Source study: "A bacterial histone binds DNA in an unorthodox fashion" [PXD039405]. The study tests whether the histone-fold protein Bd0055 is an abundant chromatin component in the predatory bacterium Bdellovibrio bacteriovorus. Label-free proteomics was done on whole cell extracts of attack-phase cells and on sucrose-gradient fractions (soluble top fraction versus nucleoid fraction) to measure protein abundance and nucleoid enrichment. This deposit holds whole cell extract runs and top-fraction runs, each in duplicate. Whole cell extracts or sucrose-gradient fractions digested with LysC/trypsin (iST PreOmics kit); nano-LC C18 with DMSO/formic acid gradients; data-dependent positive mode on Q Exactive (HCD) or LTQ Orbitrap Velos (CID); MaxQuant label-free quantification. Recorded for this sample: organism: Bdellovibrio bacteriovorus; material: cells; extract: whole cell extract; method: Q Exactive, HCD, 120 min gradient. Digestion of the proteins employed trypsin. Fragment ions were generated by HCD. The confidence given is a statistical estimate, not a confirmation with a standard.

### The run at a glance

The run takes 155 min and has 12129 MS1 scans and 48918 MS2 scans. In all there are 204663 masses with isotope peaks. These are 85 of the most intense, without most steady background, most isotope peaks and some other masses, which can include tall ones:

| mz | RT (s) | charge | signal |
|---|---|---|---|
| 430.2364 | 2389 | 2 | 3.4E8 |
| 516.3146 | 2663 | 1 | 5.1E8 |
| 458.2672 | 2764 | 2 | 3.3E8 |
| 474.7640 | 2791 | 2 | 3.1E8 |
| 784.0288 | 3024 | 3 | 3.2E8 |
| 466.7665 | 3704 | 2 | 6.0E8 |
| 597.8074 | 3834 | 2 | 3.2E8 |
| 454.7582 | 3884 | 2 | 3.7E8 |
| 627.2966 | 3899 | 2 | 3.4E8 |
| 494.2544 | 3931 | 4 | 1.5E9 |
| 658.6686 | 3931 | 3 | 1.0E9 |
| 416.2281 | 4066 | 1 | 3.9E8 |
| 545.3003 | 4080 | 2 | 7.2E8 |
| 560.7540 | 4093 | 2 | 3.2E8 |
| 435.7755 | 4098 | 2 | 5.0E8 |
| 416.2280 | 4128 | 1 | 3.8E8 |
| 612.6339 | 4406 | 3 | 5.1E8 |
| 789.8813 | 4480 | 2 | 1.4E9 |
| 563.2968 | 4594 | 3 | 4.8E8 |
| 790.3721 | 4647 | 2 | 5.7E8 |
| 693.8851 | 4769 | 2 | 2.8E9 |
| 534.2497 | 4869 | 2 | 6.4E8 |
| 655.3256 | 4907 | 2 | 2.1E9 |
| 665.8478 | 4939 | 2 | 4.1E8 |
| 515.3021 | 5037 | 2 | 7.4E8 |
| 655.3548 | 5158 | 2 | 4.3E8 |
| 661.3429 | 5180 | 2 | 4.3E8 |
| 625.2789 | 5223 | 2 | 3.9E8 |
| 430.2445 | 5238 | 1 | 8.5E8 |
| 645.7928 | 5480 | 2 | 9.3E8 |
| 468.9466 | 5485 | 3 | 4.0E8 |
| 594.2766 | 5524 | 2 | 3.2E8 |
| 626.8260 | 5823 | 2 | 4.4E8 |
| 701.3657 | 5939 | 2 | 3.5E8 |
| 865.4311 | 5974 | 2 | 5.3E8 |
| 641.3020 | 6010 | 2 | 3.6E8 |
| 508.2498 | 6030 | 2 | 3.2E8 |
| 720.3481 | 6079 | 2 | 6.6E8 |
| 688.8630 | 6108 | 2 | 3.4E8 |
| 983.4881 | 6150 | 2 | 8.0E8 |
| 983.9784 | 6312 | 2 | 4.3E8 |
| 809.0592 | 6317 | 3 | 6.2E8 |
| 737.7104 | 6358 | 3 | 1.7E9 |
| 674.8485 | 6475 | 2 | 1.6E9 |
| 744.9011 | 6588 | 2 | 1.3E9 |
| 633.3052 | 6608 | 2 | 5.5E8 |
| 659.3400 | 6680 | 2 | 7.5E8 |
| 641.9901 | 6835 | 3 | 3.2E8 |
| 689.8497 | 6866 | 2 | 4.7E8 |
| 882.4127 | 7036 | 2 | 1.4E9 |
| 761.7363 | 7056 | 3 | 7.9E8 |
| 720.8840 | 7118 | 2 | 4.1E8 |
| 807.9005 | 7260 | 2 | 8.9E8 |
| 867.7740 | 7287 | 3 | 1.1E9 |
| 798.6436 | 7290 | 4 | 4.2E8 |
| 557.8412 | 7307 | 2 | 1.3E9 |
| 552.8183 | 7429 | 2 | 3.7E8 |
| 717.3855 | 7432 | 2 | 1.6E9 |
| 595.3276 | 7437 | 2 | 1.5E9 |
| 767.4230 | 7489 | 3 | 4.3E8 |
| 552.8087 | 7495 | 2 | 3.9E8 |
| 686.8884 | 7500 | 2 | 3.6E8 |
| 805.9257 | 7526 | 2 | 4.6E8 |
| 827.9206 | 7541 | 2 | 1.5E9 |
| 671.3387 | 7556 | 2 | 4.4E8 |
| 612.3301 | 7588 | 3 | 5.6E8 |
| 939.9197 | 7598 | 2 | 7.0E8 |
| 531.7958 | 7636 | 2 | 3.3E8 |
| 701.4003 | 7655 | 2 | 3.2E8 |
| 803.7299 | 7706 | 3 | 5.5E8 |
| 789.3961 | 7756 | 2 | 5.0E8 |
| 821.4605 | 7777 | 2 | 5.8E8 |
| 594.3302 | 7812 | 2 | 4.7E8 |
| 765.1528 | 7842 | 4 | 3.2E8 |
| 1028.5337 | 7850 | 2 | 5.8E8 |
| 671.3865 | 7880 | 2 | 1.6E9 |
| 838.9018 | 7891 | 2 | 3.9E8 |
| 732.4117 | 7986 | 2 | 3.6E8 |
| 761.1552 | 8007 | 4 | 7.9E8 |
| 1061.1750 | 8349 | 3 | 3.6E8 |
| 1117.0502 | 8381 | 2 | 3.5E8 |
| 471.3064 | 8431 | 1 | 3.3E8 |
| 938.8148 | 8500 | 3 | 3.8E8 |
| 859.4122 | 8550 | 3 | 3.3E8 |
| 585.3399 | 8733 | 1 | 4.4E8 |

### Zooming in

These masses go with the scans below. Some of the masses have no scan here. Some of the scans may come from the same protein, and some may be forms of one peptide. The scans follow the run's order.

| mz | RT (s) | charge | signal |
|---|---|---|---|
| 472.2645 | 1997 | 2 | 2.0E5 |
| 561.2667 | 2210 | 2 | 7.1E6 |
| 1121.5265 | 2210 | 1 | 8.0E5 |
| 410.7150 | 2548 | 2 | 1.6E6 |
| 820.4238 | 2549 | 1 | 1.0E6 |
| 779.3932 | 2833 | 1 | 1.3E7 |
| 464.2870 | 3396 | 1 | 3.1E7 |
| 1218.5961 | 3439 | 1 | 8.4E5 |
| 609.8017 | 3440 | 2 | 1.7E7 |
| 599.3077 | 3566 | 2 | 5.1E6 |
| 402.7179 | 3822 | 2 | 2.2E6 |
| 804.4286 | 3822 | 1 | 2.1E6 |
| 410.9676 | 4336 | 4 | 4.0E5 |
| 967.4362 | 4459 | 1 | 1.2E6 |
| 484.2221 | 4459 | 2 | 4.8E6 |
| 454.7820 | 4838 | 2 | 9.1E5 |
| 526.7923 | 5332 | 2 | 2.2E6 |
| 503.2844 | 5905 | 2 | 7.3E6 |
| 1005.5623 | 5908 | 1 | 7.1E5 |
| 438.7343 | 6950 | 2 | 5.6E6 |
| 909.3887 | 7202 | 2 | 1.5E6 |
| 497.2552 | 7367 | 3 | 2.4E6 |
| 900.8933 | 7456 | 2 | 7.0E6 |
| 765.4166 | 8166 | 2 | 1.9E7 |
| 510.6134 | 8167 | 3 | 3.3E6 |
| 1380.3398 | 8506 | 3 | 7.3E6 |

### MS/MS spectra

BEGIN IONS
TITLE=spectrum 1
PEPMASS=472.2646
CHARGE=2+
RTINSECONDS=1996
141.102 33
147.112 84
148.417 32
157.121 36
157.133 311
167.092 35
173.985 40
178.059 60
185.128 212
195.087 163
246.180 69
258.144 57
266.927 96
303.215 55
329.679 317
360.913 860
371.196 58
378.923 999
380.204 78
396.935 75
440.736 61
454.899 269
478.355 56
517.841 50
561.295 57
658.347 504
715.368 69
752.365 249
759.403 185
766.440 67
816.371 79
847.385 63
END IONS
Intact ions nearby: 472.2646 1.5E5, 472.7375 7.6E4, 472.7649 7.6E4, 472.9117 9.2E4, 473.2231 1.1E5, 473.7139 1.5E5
Peptide call: ALTPEEKR [probable, 95%]
Protein: Uncharacterized protein (Bd2738, Q6MJN4)
Peak annotations: 157.133 -> a2+, 185.128 -> b2+, 303.215 -> y2+, 329.679 -> y5++, 371.196 -> y6-H2O++, 380.204 -> y6++, 561.295 -> y4+, 658.347 -> y5+, 759.403 -> y6+

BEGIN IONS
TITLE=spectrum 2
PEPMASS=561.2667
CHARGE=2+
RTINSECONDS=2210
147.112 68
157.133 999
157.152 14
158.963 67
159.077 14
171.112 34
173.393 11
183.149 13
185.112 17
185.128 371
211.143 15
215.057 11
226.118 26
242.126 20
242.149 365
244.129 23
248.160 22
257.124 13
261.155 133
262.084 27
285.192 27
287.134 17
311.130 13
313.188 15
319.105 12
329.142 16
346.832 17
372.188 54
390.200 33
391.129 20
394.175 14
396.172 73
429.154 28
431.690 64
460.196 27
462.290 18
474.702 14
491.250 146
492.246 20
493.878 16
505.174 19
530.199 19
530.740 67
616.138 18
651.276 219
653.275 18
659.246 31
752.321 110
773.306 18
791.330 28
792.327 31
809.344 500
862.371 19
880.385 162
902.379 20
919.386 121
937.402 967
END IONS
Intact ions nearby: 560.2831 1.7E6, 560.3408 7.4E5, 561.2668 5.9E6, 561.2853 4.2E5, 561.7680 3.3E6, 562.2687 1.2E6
Peptide call: ALGAGTC(cam)TENK [secure, 99%]
Protein: Uncharacterized protein (Bd2738, Q6MJN4)
Peak annotations: 147.112 -> y1+, 157.133 -> a2+, 159.077 -> internal GT, 171.112 -> internal LG, 185.128 -> b2+, 242.149 -> b3+, 244.129 -> y2-NH3+, 261.155 -> y2+, 262.084 -> internal TC(cam), 285.192 -> a4+, 287.134 -> internal GAGT, 313.188 -> b4+, 319.105 -> internal GTC(cam), 372.188 -> y3-H2O+, 390.200 -> y3+, 391.129 -> internal C(cam)TE, 396.172 -> y7-H2O++, 431.690 -> y8-H2O++, 460.196 -> y9-H2O++, 491.250 -> y4+, 505.174 -> internal C(cam)TEN, 651.276 -> y5+, 752.321 -> y6+, 791.330 -> y7-H2O+, 792.327 -> y7-NH3+, 809.344 -> y7+, 862.371 -> y8-H2O+, 880.385 -> y8+, 919.386 -> y9-H2O+, 937.402 -> y9+

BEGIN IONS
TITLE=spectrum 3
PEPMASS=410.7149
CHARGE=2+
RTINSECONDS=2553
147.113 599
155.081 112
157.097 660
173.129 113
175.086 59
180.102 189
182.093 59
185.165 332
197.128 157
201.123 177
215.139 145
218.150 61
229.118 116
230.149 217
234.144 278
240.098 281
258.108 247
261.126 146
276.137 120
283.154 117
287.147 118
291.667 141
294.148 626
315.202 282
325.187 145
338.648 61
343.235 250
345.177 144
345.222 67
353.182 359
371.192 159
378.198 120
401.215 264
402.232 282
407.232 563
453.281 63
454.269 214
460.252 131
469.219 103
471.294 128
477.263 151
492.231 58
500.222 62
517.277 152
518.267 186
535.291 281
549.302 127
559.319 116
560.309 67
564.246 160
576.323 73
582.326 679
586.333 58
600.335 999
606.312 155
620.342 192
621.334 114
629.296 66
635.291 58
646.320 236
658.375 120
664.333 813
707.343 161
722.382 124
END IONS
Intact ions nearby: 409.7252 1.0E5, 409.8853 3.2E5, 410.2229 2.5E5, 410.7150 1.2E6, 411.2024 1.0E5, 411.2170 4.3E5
Peptide call: GVEQLM(ox)K [secure, 99%]
Protein: Uncharacterized protein (Bd2738, Q6MJN4)
Peak annotations: 147.113 -> y1+, 157.097 -> b2+, 230.149 -> y2-CH4SO+, 276.137 -> y2-H2O+, 294.148 -> y2+, 343.235 -> y3-CH4SO+, 353.182 -> internal EQL-H2O, 371.192 -> internal EQL, 407.232 -> y3+, 471.294 -> y4-CH4SO+, 517.277 -> y4-H2O+, 518.267 -> y4-NH3+, 535.291 -> y4+, 600.335 -> y5-CH4SO+, 646.320 -> y5-H2O+, 664.333 -> y5+

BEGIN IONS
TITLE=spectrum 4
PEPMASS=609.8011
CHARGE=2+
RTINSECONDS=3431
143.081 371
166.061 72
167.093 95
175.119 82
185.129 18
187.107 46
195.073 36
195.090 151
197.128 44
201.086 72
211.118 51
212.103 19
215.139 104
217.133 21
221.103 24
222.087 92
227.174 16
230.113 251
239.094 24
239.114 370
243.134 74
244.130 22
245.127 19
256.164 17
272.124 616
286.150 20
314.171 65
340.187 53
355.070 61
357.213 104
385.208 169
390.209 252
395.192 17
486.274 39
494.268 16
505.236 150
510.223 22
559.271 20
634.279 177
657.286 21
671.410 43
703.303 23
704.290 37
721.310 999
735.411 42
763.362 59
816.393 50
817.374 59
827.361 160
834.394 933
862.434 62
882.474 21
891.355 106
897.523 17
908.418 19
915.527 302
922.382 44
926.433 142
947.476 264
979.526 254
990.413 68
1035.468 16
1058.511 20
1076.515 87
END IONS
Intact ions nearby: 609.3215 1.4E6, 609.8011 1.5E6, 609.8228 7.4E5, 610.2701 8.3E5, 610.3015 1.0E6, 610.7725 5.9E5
Peptide call: AAEILSEDSQR [secure, 99%]
Protein: Uncharacterized protein (Bd2738, Q6MJN4)
Peak annotations: 143.081 -> b2+, 175.119 -> y1+, 201.086 -> internal AE, 215.139 -> internal EI-CO, 227.174 -> internal IL, 243.134 -> internal EI, 244.130 -> a3+, 272.124 -> b3+, 286.150 -> y2-NH3+, 314.171 -> internal AEI, 357.213 -> a4+, 385.208 -> b4+, 390.209 -> y3+, 505.236 -> y4+, 634.279 -> y5+, 703.303 -> y6-H2O+, 704.290 -> y6-NH3+, 721.310 -> y6+, 817.374 -> y7-NH3+, 834.394 -> y7+, 947.476 -> y8+, 1058.511 -> y9-H2O+, 1076.515 -> y9+

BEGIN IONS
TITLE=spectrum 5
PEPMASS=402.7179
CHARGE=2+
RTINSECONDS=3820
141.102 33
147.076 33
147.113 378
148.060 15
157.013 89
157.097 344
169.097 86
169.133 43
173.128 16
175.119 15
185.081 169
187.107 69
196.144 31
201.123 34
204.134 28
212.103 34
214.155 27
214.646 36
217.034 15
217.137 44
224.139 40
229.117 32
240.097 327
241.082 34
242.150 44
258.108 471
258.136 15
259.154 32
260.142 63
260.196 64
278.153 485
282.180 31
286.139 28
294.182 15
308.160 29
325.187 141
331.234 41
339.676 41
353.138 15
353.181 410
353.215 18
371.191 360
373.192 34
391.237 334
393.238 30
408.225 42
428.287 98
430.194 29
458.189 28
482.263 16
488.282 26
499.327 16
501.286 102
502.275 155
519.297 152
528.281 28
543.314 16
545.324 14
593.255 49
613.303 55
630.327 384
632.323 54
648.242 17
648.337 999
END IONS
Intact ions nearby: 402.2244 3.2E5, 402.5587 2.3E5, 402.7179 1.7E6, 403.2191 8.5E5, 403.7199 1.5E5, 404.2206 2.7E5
Relative to scan 3, this peptide measures about 15.99 Da lighter. The peaks in common include scan 3's b2+ and y1+. Shifted by that mass: that scan's y2+ to 278.153, y3+ to 391.237, y4+ to 519.297, y5+ to 648.337.
Peptide call: GVEQLMK [secure, 99%]
Protein: Uncharacterized protein (Bd2738, Q6MJN4)
Peak annotations: 147.113 -> y1+, 157.097 -> b2+, 201.123 -> internal VE-CO, 214.155 -> internal QL-CO, 229.117 -> internal VE, 240.097 -> internal EQ-H2O, 242.150 -> internal QL, 258.108 -> internal EQ, 260.142 -> y2-H2O+, 278.153 -> y2+, 286.139 -> b3+, 353.181 -> internal EQL-H2O, 371.191 -> internal EQL, 373.192 -> internal QLM, 391.237 -> y3+, 501.286 -> y4-H2O+, 519.297 -> y4+, 630.327 -> y5-H2O+, 648.337 -> y5+

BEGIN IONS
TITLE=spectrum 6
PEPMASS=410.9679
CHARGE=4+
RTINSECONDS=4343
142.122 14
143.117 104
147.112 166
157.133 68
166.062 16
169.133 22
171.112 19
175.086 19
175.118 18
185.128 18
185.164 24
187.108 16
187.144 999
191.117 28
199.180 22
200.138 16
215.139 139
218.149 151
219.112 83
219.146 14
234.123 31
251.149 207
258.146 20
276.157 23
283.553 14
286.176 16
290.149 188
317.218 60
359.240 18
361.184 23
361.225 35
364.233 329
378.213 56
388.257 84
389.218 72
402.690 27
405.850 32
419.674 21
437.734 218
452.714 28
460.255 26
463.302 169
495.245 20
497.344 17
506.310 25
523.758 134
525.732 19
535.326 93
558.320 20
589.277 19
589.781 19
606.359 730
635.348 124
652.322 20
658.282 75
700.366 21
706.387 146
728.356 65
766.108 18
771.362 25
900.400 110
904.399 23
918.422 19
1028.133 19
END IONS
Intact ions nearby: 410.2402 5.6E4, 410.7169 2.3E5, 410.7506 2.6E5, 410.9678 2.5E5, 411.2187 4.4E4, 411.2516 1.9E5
Peptide call: no peptide assigned
Seems to contain ions of: TIAFAVAK [z=2] - 147.112 -> y1+, 215.139 -> b2+, 218.149 -> y2+, 286.176 -> b3+, 317.218 -> y3+, 388.257 -> y4+, 535.326 -> y5+, 606.359 -> y6+

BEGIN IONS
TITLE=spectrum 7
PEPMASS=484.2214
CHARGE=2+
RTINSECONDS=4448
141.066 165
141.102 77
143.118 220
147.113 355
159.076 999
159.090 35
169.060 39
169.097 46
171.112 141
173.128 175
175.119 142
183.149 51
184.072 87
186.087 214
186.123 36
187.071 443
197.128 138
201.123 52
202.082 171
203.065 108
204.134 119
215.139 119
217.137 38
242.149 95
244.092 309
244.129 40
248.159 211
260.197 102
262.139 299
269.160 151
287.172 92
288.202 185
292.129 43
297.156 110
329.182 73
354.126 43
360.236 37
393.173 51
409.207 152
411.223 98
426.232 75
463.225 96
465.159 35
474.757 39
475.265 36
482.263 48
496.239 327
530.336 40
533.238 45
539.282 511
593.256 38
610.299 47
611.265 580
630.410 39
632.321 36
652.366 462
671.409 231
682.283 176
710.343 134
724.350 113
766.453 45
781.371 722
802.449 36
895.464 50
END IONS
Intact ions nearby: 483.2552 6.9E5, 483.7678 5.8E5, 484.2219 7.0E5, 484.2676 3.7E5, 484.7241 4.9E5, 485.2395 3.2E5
Peptide call: DAGIDSFDK [secure, 99%]
Protein: Uncharacterized protein (Bd2738, Q6MJN4)
Peak annotations: 143.118 -> internal GI-CO, 147.113 -> y1+, 159.076 -> a2+, 169.060 -> b2-H2O+, 171.112 -> internal GI, 187.071 -> b2+, 203.065 -> internal DS, 242.149 -> internal AGI, 244.092 -> b3+, 244.129 -> y2-H2O+, 262.139 -> y2+, 409.207 -> y3+, 465.159 -> internal DSFD, 496.239 -> y4+, 593.256 -> y5-H2O+, 611.265 -> y5+, 724.350 -> y6+, 781.371 -> y7+

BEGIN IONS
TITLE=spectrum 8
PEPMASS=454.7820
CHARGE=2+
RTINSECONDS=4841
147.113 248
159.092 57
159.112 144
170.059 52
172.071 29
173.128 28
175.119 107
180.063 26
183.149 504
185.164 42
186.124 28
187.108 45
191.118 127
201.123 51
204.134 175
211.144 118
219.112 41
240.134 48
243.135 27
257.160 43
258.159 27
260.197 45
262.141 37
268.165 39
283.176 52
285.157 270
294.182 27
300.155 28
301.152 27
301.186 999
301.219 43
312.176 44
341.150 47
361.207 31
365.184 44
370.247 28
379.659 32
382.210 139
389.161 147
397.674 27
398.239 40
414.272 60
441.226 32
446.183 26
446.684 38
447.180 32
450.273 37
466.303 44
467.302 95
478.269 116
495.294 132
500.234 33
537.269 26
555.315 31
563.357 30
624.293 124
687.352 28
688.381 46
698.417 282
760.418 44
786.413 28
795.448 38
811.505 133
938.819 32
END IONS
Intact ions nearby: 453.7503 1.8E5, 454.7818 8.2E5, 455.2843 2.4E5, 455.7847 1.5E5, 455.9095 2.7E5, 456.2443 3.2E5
Peptide call: PLGNILPGK [uncertain, 50%]; PLGNIIPGK [uncertain, 50%]
The I/L forms fit the peaks equally well.
Protein: UDP-2,3-diacylglucosamine hydrolase (lpxH, Q6MIH0)
Peak annotations for the first candidate: 147.113 -> y1+, 172.071 -> internal GN, 183.149 -> a2+, 186.124 -> y2-H2O+, 187.108 -> y2-NH3+, 204.134 -> y2+, 211.144 -> b2+, 268.165 -> b3+, 283.176 -> y3-H2O+, 285.157 -> internal LGN, 301.186 -> y3+, 365.184 -> b4-NH3+, 382.210 -> b4+, 398.239 -> internal LGNI, 414.272 -> y4+, 478.269 -> b5-NH3+, 495.294 -> b5+, 698.417 -> y7+, 811.505 -> y8+

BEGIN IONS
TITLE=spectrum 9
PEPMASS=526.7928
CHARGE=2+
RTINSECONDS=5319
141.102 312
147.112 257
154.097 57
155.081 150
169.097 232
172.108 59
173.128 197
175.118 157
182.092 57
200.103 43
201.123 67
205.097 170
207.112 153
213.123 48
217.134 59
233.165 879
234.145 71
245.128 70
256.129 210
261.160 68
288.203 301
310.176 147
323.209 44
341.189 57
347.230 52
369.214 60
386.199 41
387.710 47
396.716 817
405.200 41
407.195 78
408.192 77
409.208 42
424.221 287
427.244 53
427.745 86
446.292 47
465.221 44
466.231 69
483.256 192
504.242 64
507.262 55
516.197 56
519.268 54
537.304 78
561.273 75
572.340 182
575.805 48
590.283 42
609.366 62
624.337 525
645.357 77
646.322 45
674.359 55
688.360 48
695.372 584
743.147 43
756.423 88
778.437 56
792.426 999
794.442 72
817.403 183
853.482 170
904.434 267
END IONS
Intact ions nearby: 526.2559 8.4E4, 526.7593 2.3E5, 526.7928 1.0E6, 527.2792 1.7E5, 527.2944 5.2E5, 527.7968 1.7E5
Peptide call: FLPASLNYK [secure, 99%]
Protein: Putative Zn-dependent protease (Bd1975, Q6MLN2)
Peak annotations: 141.102 -> internal PA-CO, 147.112 -> y1+, 169.097 -> internal PA, 173.128 -> internal SL-CO, 201.123 -> internal SL, 233.165 -> a2+, 256.129 -> internal PAS, 261.160 -> b2+, 310.176 -> y2+, 369.214 -> internal LPAS, 387.710 -> y7-H2O++, 396.716 -> y7++, 407.195 -> y3-NH3+, 424.221 -> y3+, 483.256 -> internal PASLN, 537.304 -> y4+, 624.337 -> y5+, 646.322 -> internal PASLNY, 695.372 -> y6+, 792.426 -> y7+

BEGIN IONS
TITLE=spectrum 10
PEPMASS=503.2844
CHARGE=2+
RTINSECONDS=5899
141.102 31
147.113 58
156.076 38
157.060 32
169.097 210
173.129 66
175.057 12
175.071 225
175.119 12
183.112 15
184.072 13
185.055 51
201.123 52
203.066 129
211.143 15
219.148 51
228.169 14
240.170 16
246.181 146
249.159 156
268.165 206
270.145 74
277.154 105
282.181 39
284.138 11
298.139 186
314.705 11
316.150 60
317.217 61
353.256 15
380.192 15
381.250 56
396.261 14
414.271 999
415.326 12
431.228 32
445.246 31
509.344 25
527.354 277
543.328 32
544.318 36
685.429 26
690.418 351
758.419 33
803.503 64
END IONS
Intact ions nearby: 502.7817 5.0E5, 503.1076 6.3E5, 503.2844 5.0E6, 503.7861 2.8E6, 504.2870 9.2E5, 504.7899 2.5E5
Peptide call: DSLYIPAVK [probable, 85%]; DSIYIPAVK [outside chance, 10%]
The I/L forms fit the peaks equally well.
Protein: Uncharacterized protein (Bd2738, Q6MJN4)
Peak annotations for the first candidate: 141.102 -> internal PA-CO, 147.113 -> y1+, 169.097 -> internal PA, 173.129 -> internal SL-CO, 175.071 -> a2+, 183.112 -> internal SL-H2O, 185.055 -> b2-H2O+, 201.123 -> internal SL, 203.066 -> b2+, 211.143 -> internal IP, 228.169 -> y2-H2O+, 246.181 -> y2+, 249.159 -> internal LY-CO, 268.165 -> internal PAV, 277.154 -> internal LY, 282.181 -> internal IPA, 298.139 -> b3-H2O+, 316.150 -> b3+, 317.217 -> y3+, 381.250 -> internal IPAV, 396.261 -> y4-H2O+, 414.271 -> y4+, 445.246 -> internal YIPA, 527.354 -> y5+, 690.418 -> y6+, 803.503 -> y7+

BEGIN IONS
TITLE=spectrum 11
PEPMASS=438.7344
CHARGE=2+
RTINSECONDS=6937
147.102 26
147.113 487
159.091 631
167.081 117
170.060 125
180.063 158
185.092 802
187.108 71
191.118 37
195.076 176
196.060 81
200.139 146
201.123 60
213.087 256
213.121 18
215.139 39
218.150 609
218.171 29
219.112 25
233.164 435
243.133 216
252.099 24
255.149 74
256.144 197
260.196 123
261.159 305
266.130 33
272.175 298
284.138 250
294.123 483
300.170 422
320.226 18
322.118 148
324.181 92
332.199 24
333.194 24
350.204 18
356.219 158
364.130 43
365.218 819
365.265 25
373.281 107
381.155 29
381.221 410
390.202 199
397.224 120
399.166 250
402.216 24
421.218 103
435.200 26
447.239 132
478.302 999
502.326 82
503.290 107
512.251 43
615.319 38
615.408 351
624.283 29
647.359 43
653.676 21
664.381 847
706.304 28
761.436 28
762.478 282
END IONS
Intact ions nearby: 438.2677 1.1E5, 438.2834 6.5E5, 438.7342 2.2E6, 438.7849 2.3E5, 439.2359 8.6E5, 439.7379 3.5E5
Peptide call: DPWLFAK [secure, 99%]
Protein: Uncharacterized protein (Bd2738, Q6MJN4)
Peak annotations: 147.113 -> y1+, 159.091 -> imm(W), 185.092 -> a2+, 191.118 -> internal FA-CO, 195.076 -> b2-H2O+, 200.139 -> y2-H2O+, 201.123 -> y2-NH3+, 213.087 -> b2+, 218.150 -> y2+, 219.112 -> internal FA, 256.144 -> internal PW-CO, 272.175 -> internal WL-CO, 284.138 -> internal PW, 300.170 -> internal WL, 324.181 -> y5-NH3++, 332.199 -> internal LFA, 365.218 -> y3+, 381.155 -> b3-H2O+, 381.221 -> y6++, 397.224 -> internal PWL, 399.166 -> b3+, 447.239 -> internal WLF, 478.302 -> y4+, 512.251 -> b4+, 647.359 -> y5-NH3+, 664.381 -> y5+, 761.436 -> y6+
Looks chimeric with: IFIEILK [z=2] - 260.196 -> y2+, 261.159 -> b2+, 373.281 -> y3+, 502.326 -> y4+, 615.408 -> y5+, 762.478 -> y6+

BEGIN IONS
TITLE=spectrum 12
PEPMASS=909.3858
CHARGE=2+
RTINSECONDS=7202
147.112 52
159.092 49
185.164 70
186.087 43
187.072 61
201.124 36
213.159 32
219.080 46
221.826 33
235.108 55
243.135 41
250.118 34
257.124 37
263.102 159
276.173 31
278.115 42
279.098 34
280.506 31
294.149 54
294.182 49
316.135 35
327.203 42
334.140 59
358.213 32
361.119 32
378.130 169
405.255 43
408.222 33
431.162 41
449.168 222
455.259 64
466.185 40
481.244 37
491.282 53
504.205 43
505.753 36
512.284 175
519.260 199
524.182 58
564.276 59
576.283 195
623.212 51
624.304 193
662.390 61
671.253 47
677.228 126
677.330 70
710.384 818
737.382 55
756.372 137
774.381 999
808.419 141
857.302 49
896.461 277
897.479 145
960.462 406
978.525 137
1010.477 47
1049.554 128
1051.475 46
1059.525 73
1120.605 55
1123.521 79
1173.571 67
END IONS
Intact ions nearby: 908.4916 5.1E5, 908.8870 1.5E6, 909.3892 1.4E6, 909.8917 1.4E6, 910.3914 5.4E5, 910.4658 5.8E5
Peptide call: ADFDMNYWPTGPQM(ox)K picked at isotope +1 [secure, 98%]
Protein: Uncharacterized protein (Bd2738, Q6MJN4)
Peak annotations: 147.112 -> y1+, 159.092 -> imm(W), 187.072 -> b2+, 235.108 -> internal DF-CO, 250.118 -> internal NY-CO, 263.102 -> internal DF, 278.115 -> internal NY, 294.149 -> y2+, 334.140 -> b3+, 361.119 -> internal DMN, 378.130 -> internal DFD, 431.162 -> b4-H2O+, 449.168 -> b4+, 455.259 -> y4-CH4SO+, 481.244 -> internal PTGPQ, 512.284 -> y5-CH4SO+, 519.260 -> y4+, 524.182 -> internal DMNY, 576.283 -> y5+, 677.228 -> b6-NH3+, 677.330 -> y6+, 710.384 -> y7-CH4SO+, 756.372 -> y7-H2O+, 774.381 -> y7+, 896.461 -> y8-CH4SO+, 960.462 -> y8+, 1059.525 -> y9-CH4SO+, 1123.521 -> y9+, 1173.571 -> y10-CH4SO+

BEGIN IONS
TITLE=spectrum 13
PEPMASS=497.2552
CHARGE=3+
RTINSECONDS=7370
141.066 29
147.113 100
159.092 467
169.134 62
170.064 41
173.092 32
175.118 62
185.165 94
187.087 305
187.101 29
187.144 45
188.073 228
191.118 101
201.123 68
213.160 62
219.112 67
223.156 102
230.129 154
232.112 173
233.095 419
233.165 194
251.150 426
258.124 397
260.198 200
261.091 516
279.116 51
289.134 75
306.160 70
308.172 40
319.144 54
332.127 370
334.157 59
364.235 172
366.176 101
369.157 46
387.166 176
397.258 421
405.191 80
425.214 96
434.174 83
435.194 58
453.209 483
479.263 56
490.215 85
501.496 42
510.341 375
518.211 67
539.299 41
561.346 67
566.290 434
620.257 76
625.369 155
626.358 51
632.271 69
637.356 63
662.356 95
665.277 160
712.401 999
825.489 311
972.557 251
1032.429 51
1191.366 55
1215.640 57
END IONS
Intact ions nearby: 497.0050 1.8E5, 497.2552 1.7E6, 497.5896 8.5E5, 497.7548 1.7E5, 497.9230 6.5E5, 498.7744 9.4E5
Peptide call: MEAWFISDIHLK [uncertain, 50%]; MEAWFLSDIHLK [uncertain, 50%]
The I/L forms fit the peaks equally well.
Protein: UDP-2,3-diacylglucosamine hydrolase (lpxH, Q6MIH0)
Peak annotations for the first candidate: 147.113 -> y1+, 159.092 -> imm(W), 201.123 -> internal IS, 223.156 -> internal IH-CO, 230.129 -> internal AW-CO, 233.095 -> a2+, 251.150 -> internal IH, 258.124 -> internal AW, 260.198 -> y2+, 261.091 -> b2+, 306.160 -> internal WF-CO, 332.127 -> b3+, 334.157 -> internal WF, 364.235 -> internal IHL, 366.176 -> internal DIH, 369.157 -> internal EAW-H2O, 387.166 -> internal EAW, 397.258 -> y3+, 405.191 -> internal AWF, 453.209 -> internal SDIH, 479.263 -> internal DIHL, 490.215 -> a4+, 510.341 -> y4+, 518.211 -> b4+, 625.369 -> y5+, 665.277 -> b5+, 712.401 -> y6+, 825.489 -> y7+, 972.557 -> y8+

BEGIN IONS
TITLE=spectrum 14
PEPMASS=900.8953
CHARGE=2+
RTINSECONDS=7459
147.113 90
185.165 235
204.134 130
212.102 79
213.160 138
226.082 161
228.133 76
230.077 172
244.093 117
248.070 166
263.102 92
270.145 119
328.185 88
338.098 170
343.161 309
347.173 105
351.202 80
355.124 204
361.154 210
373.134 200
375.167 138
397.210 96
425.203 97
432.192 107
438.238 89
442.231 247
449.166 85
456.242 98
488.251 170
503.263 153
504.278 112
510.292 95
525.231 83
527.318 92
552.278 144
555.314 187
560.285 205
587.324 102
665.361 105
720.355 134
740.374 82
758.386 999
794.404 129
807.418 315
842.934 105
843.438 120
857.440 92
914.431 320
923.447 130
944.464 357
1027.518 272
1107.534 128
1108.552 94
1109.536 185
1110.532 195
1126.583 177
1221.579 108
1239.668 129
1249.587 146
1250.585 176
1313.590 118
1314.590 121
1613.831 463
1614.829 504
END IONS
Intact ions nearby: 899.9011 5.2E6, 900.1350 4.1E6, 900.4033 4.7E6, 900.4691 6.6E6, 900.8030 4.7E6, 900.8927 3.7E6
Peptide call: ADFDMNYWPTGPQMK [probable, 90%]
Protein: Uncharacterized protein (Bd2738, Q6MJN4)
Peak annotations: 147.113 -> y1+, 449.166 -> b4+, 503.263 -> y4+, 560.285 -> y5+, 740.374 -> y7-H2O+, 758.386 -> y7+, 944.464 -> y8+, 1107.534 -> y9+, 1221.579 -> y10+

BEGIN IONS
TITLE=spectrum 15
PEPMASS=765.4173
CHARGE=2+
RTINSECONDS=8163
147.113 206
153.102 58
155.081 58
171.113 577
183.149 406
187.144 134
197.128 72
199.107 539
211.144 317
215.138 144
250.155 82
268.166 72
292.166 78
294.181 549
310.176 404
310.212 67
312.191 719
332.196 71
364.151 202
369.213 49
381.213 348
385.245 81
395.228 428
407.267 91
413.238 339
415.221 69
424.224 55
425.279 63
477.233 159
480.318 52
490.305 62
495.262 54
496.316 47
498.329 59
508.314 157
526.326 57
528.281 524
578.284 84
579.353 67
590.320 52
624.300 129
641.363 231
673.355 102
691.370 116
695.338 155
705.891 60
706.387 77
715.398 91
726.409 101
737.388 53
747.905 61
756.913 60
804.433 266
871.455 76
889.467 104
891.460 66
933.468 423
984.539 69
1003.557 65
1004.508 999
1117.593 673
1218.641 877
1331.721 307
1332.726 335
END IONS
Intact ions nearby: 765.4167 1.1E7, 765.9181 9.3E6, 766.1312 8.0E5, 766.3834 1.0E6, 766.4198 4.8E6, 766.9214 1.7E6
Peptide call: TPLTLAEYLFAYK [secure, 99%]
Protein: Uncharacterized protein (Bd2738, Q6MJN4)
Peak annotations: 147.113 -> y1+, 171.113 -> a2+, 183.149 -> internal PL-CO, 187.144 -> internal LT-CO, 197.128 -> internal LT-H2O, 199.107 -> b2+, 211.144 -> internal PL, 215.138 -> internal LT, 292.166 -> y2-H2O+, 294.181 -> b3-H2O+, 310.176 -> y2+, 312.191 -> b3+, 332.196 -> internal LFA, 364.151 -> internal AEY, 381.213 -> y3+, 385.245 -> a4+, 395.228 -> b4-H2O+, 413.238 -> b4+, 415.221 -> internal TLAE, 424.224 -> internal YLF, 425.279 -> internal PLTL, 477.233 -> internal LAEY, 495.262 -> internal YLFA, 496.316 -> internal PLTLA, 498.329 -> a5+, 508.314 -> b5-H2O+, 526.326 -> b5+, 528.281 -> y4+, 579.353 -> b6-H2O+, 641.363 -> y5+, 705.891 -> y12-H2O++, 706.387 -> y12-H2O++ isotope, 726.409 -> b7+, 804.433 -> y6+, 871.455 -> b8-H2O+, 889.467 -> b8+, 933.468 -> y7+, 984.539 -> b9-H2O+, 1004.508 -> y8+, 1117.593 -> y9+, 1218.641 -> y10+, 1331.721 -> y11+, 1332.726 -> y11+ isotope

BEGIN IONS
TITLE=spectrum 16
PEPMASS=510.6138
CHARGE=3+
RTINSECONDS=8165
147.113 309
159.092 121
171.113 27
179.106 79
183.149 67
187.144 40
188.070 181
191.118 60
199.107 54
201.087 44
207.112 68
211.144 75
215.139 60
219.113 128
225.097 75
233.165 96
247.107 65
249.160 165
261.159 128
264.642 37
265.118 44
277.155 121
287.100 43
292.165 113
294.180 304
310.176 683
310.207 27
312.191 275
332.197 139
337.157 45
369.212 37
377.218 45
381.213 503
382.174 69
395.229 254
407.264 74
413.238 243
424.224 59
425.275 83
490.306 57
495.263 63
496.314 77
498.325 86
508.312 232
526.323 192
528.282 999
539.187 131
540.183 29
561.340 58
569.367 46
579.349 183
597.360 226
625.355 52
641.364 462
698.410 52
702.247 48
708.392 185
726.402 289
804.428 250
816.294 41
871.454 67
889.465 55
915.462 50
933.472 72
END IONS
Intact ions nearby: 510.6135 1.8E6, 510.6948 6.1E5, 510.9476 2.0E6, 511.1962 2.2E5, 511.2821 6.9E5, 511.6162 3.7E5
The same neutral mass as scan 15, in a different charge state and at about the same time. Shared peaks include scan 15's b8+, y1+, y2+, y3+, y4+, y5+, y6+ and y7+.
Peptide call: TPLTLAEYLFAYK [secure, 99%]
Protein: Uncharacterized protein (Bd2738, Q6MJN4)
Peak annotations: 147.113 -> y1+, 171.113 -> a2+, 183.149 -> internal PL-CO, 187.144 -> internal LT-CO, 191.118 -> internal FA-CO, 199.107 -> b2+, 201.087 -> internal AE, 211.144 -> internal PL, 215.139 -> internal LT, 219.113 -> internal FA, 233.165 -> internal LF-CO, 249.160 -> internal YL-CO, 261.159 -> internal LF, 264.642 -> y4++, 277.155 -> internal YL, 292.165 -> y2-H2O+, 294.180 -> b3-H2O+, 310.176 -> y2+, 312.191 -> b3+, 332.197 -> internal LFA, 381.213 -> y3+, 382.174 -> internal FAY, 395.229 -> b4-H2O+, 413.238 -> b4+, 424.224 -> internal YLF, 425.275 -> internal PLTL, 495.263 -> internal YLFA, 496.314 -> internal PLTLA, 498.325 -> a5+, 508.312 -> b5-H2O+, 526.323 -> b5+, 528.282 -> y4+, 569.367 -> a6+, 579.349 -> b6-H2O+, 597.360 -> b6+, 625.355 -> internal PLTLAE, 641.364 -> y5+, 698.410 -> a7+, 708.392 -> b7-H2O+, 726.402 -> b7+, 804.428 -> y6+, 871.454 -> b8-H2O+, 889.465 -> b8+, 915.462 -> y7-H2O+, 933.472 -> y7+

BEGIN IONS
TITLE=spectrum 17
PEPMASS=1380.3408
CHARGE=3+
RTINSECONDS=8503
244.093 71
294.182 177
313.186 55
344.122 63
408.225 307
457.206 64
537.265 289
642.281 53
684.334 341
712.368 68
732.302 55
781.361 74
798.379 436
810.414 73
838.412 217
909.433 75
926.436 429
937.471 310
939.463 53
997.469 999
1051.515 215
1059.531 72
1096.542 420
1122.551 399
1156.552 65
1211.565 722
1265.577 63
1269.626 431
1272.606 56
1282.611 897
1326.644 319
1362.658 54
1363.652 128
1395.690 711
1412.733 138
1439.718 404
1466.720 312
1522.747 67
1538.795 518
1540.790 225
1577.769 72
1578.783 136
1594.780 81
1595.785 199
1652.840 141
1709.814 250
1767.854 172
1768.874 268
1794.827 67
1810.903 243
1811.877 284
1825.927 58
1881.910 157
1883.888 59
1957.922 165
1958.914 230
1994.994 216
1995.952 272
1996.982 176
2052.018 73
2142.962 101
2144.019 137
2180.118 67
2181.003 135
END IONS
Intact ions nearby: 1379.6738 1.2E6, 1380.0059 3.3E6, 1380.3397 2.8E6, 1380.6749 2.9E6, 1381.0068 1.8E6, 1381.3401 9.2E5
Peptide call: LSNESGLHVNAFGLVNDGGIGQFTDQALADVAQNFENFK picked at isotope +2 [probable, 95%]
Protein: Uncharacterized protein (Bd2738, Q6MJN4)
Peak annotations: 244.093 -> internal NE, 294.182 -> y2+, 313.186 -> internal QAL, 344.122 -> internal NDGG, 408.225 -> y3+, 537.265 -> y4+, 684.334 -> y5+, 781.361 -> y6-NH3+, 798.379 -> y6+, 810.414 -> a8+, 838.412 -> b8+, 926.436 -> y7+, 937.471 -> b9+, 997.469 -> y8+, 1051.515 -> b10+, 1096.542 -> y9+, 1122.551 -> b11+, 1211.565 -> y10+, 1265.577 -> y11-NH3+, 1269.626 -> b12+, 1282.611 -> y11+, 1326.644 -> b13+, 1362.658 -> b27-H2O++, 1395.690 -> y12+, 1439.718 -> b14+, 1466.720 -> y13+, 1538.795 -> b15+, 1577.769 -> y14-NH3+, 1578.783 -> y14-NH3+ isotope, 1594.780 -> y14+, 1595.785 -> y14+ isotope, 1652.840 -> b16+, 1709.814 -> y15+, 1767.854 -> b17+, 1881.910 -> b19+, 1957.922 -> y17+, 1958.914 -> y17+ isotope, 1994.994 -> b20+, 1995.952 -> b38++, 2052.018 -> b21+

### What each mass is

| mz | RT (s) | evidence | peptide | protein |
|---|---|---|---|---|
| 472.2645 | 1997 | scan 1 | ALTPEEKR | Uncharacterized protein (Q6MJN4) |
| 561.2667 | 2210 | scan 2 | ALGAGTC(cam)TENK | Uncharacterized protein (Q6MJN4) |
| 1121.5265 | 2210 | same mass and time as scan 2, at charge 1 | ALGAGTC(cam)TENK | Uncharacterized protein (Q6MJN4) |
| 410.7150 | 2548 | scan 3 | GVEQLM(ox)K | Uncharacterized protein (Q6MJN4) |
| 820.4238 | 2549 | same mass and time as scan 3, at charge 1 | GVEQLM(ox)K | Uncharacterized protein (Q6MJN4) |
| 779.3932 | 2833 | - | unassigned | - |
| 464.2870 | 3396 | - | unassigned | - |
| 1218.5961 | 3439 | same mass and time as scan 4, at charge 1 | AAEILSEDSQR | Uncharacterized protein (Q6MJN4) |
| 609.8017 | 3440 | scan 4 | AAEILSEDSQR | Uncharacterized protein (Q6MJN4) |
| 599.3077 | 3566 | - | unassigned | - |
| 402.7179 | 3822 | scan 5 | GVEQLMK | Uncharacterized protein (Q6MJN4) |
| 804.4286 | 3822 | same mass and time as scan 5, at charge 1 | GVEQLMK | Uncharacterized protein (Q6MJN4) |
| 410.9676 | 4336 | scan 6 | unassigned | - |
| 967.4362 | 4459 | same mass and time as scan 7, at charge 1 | DAGIDSFDK | Uncharacterized protein (Q6MJN4) |
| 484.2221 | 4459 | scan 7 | DAGIDSFDK | Uncharacterized protein (Q6MJN4) |
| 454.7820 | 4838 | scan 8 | PLGNILPGK (I or L uncertain) | lpxH |
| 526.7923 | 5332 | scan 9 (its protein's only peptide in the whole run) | FLPASLNYK | Putative Zn-dependent protease (Q6MLN2) (rests on one peptide) |
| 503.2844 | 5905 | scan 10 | DSLYIPAVK | Uncharacterized protein (Q6MJN4) |
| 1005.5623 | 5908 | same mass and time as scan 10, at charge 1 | DSLYIPAVK | Uncharacterized protein (Q6MJN4) |
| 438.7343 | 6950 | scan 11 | DPWLFAK | Uncharacterized protein (Q6MJN4) |
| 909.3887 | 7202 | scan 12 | ADFDMNYWPTGPQM(ox)K picked at isotope +1 | Uncharacterized protein (Q6MJN4) |
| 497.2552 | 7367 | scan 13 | MEAWFISDIHLK (I or L uncertain) | lpxH |
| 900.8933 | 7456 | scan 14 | ADFDMNYWPTGPQMK | Uncharacterized protein (Q6MJN4) |
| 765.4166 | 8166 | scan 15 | TPLTLAEYLFAYK | Uncharacterized protein (Q6MJN4) |
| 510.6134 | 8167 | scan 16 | TPLTLAEYLFAYK | Uncharacterized protein (Q6MJN4) |
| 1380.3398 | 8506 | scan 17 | LSNESGLHVNAFGLVNDGGIGQFTDQALADVAQNFENFK picked at isotope +2 | Uncharacterized protein (Q6MJN4) |

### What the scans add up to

- Scans 1, 2, 3, 4, 5, 7, 10, 11, 12, 14, 15, 16 and 17: 10 peptides of Uncharacterized protein (Bd2738, Q6MJN4). These scans cover residues 144-151, 178-184, 231-269, 294-304, 349-364, 406-420, 435-456 and 465-475 of its 479 residues.
- Scans 8 and 13: 2 peptides of UDP-2,3-diacylglucosamine hydrolase (lpxH, Q6MIH0). These scans cover residues 1-12 and 143-151 of its 253 residues.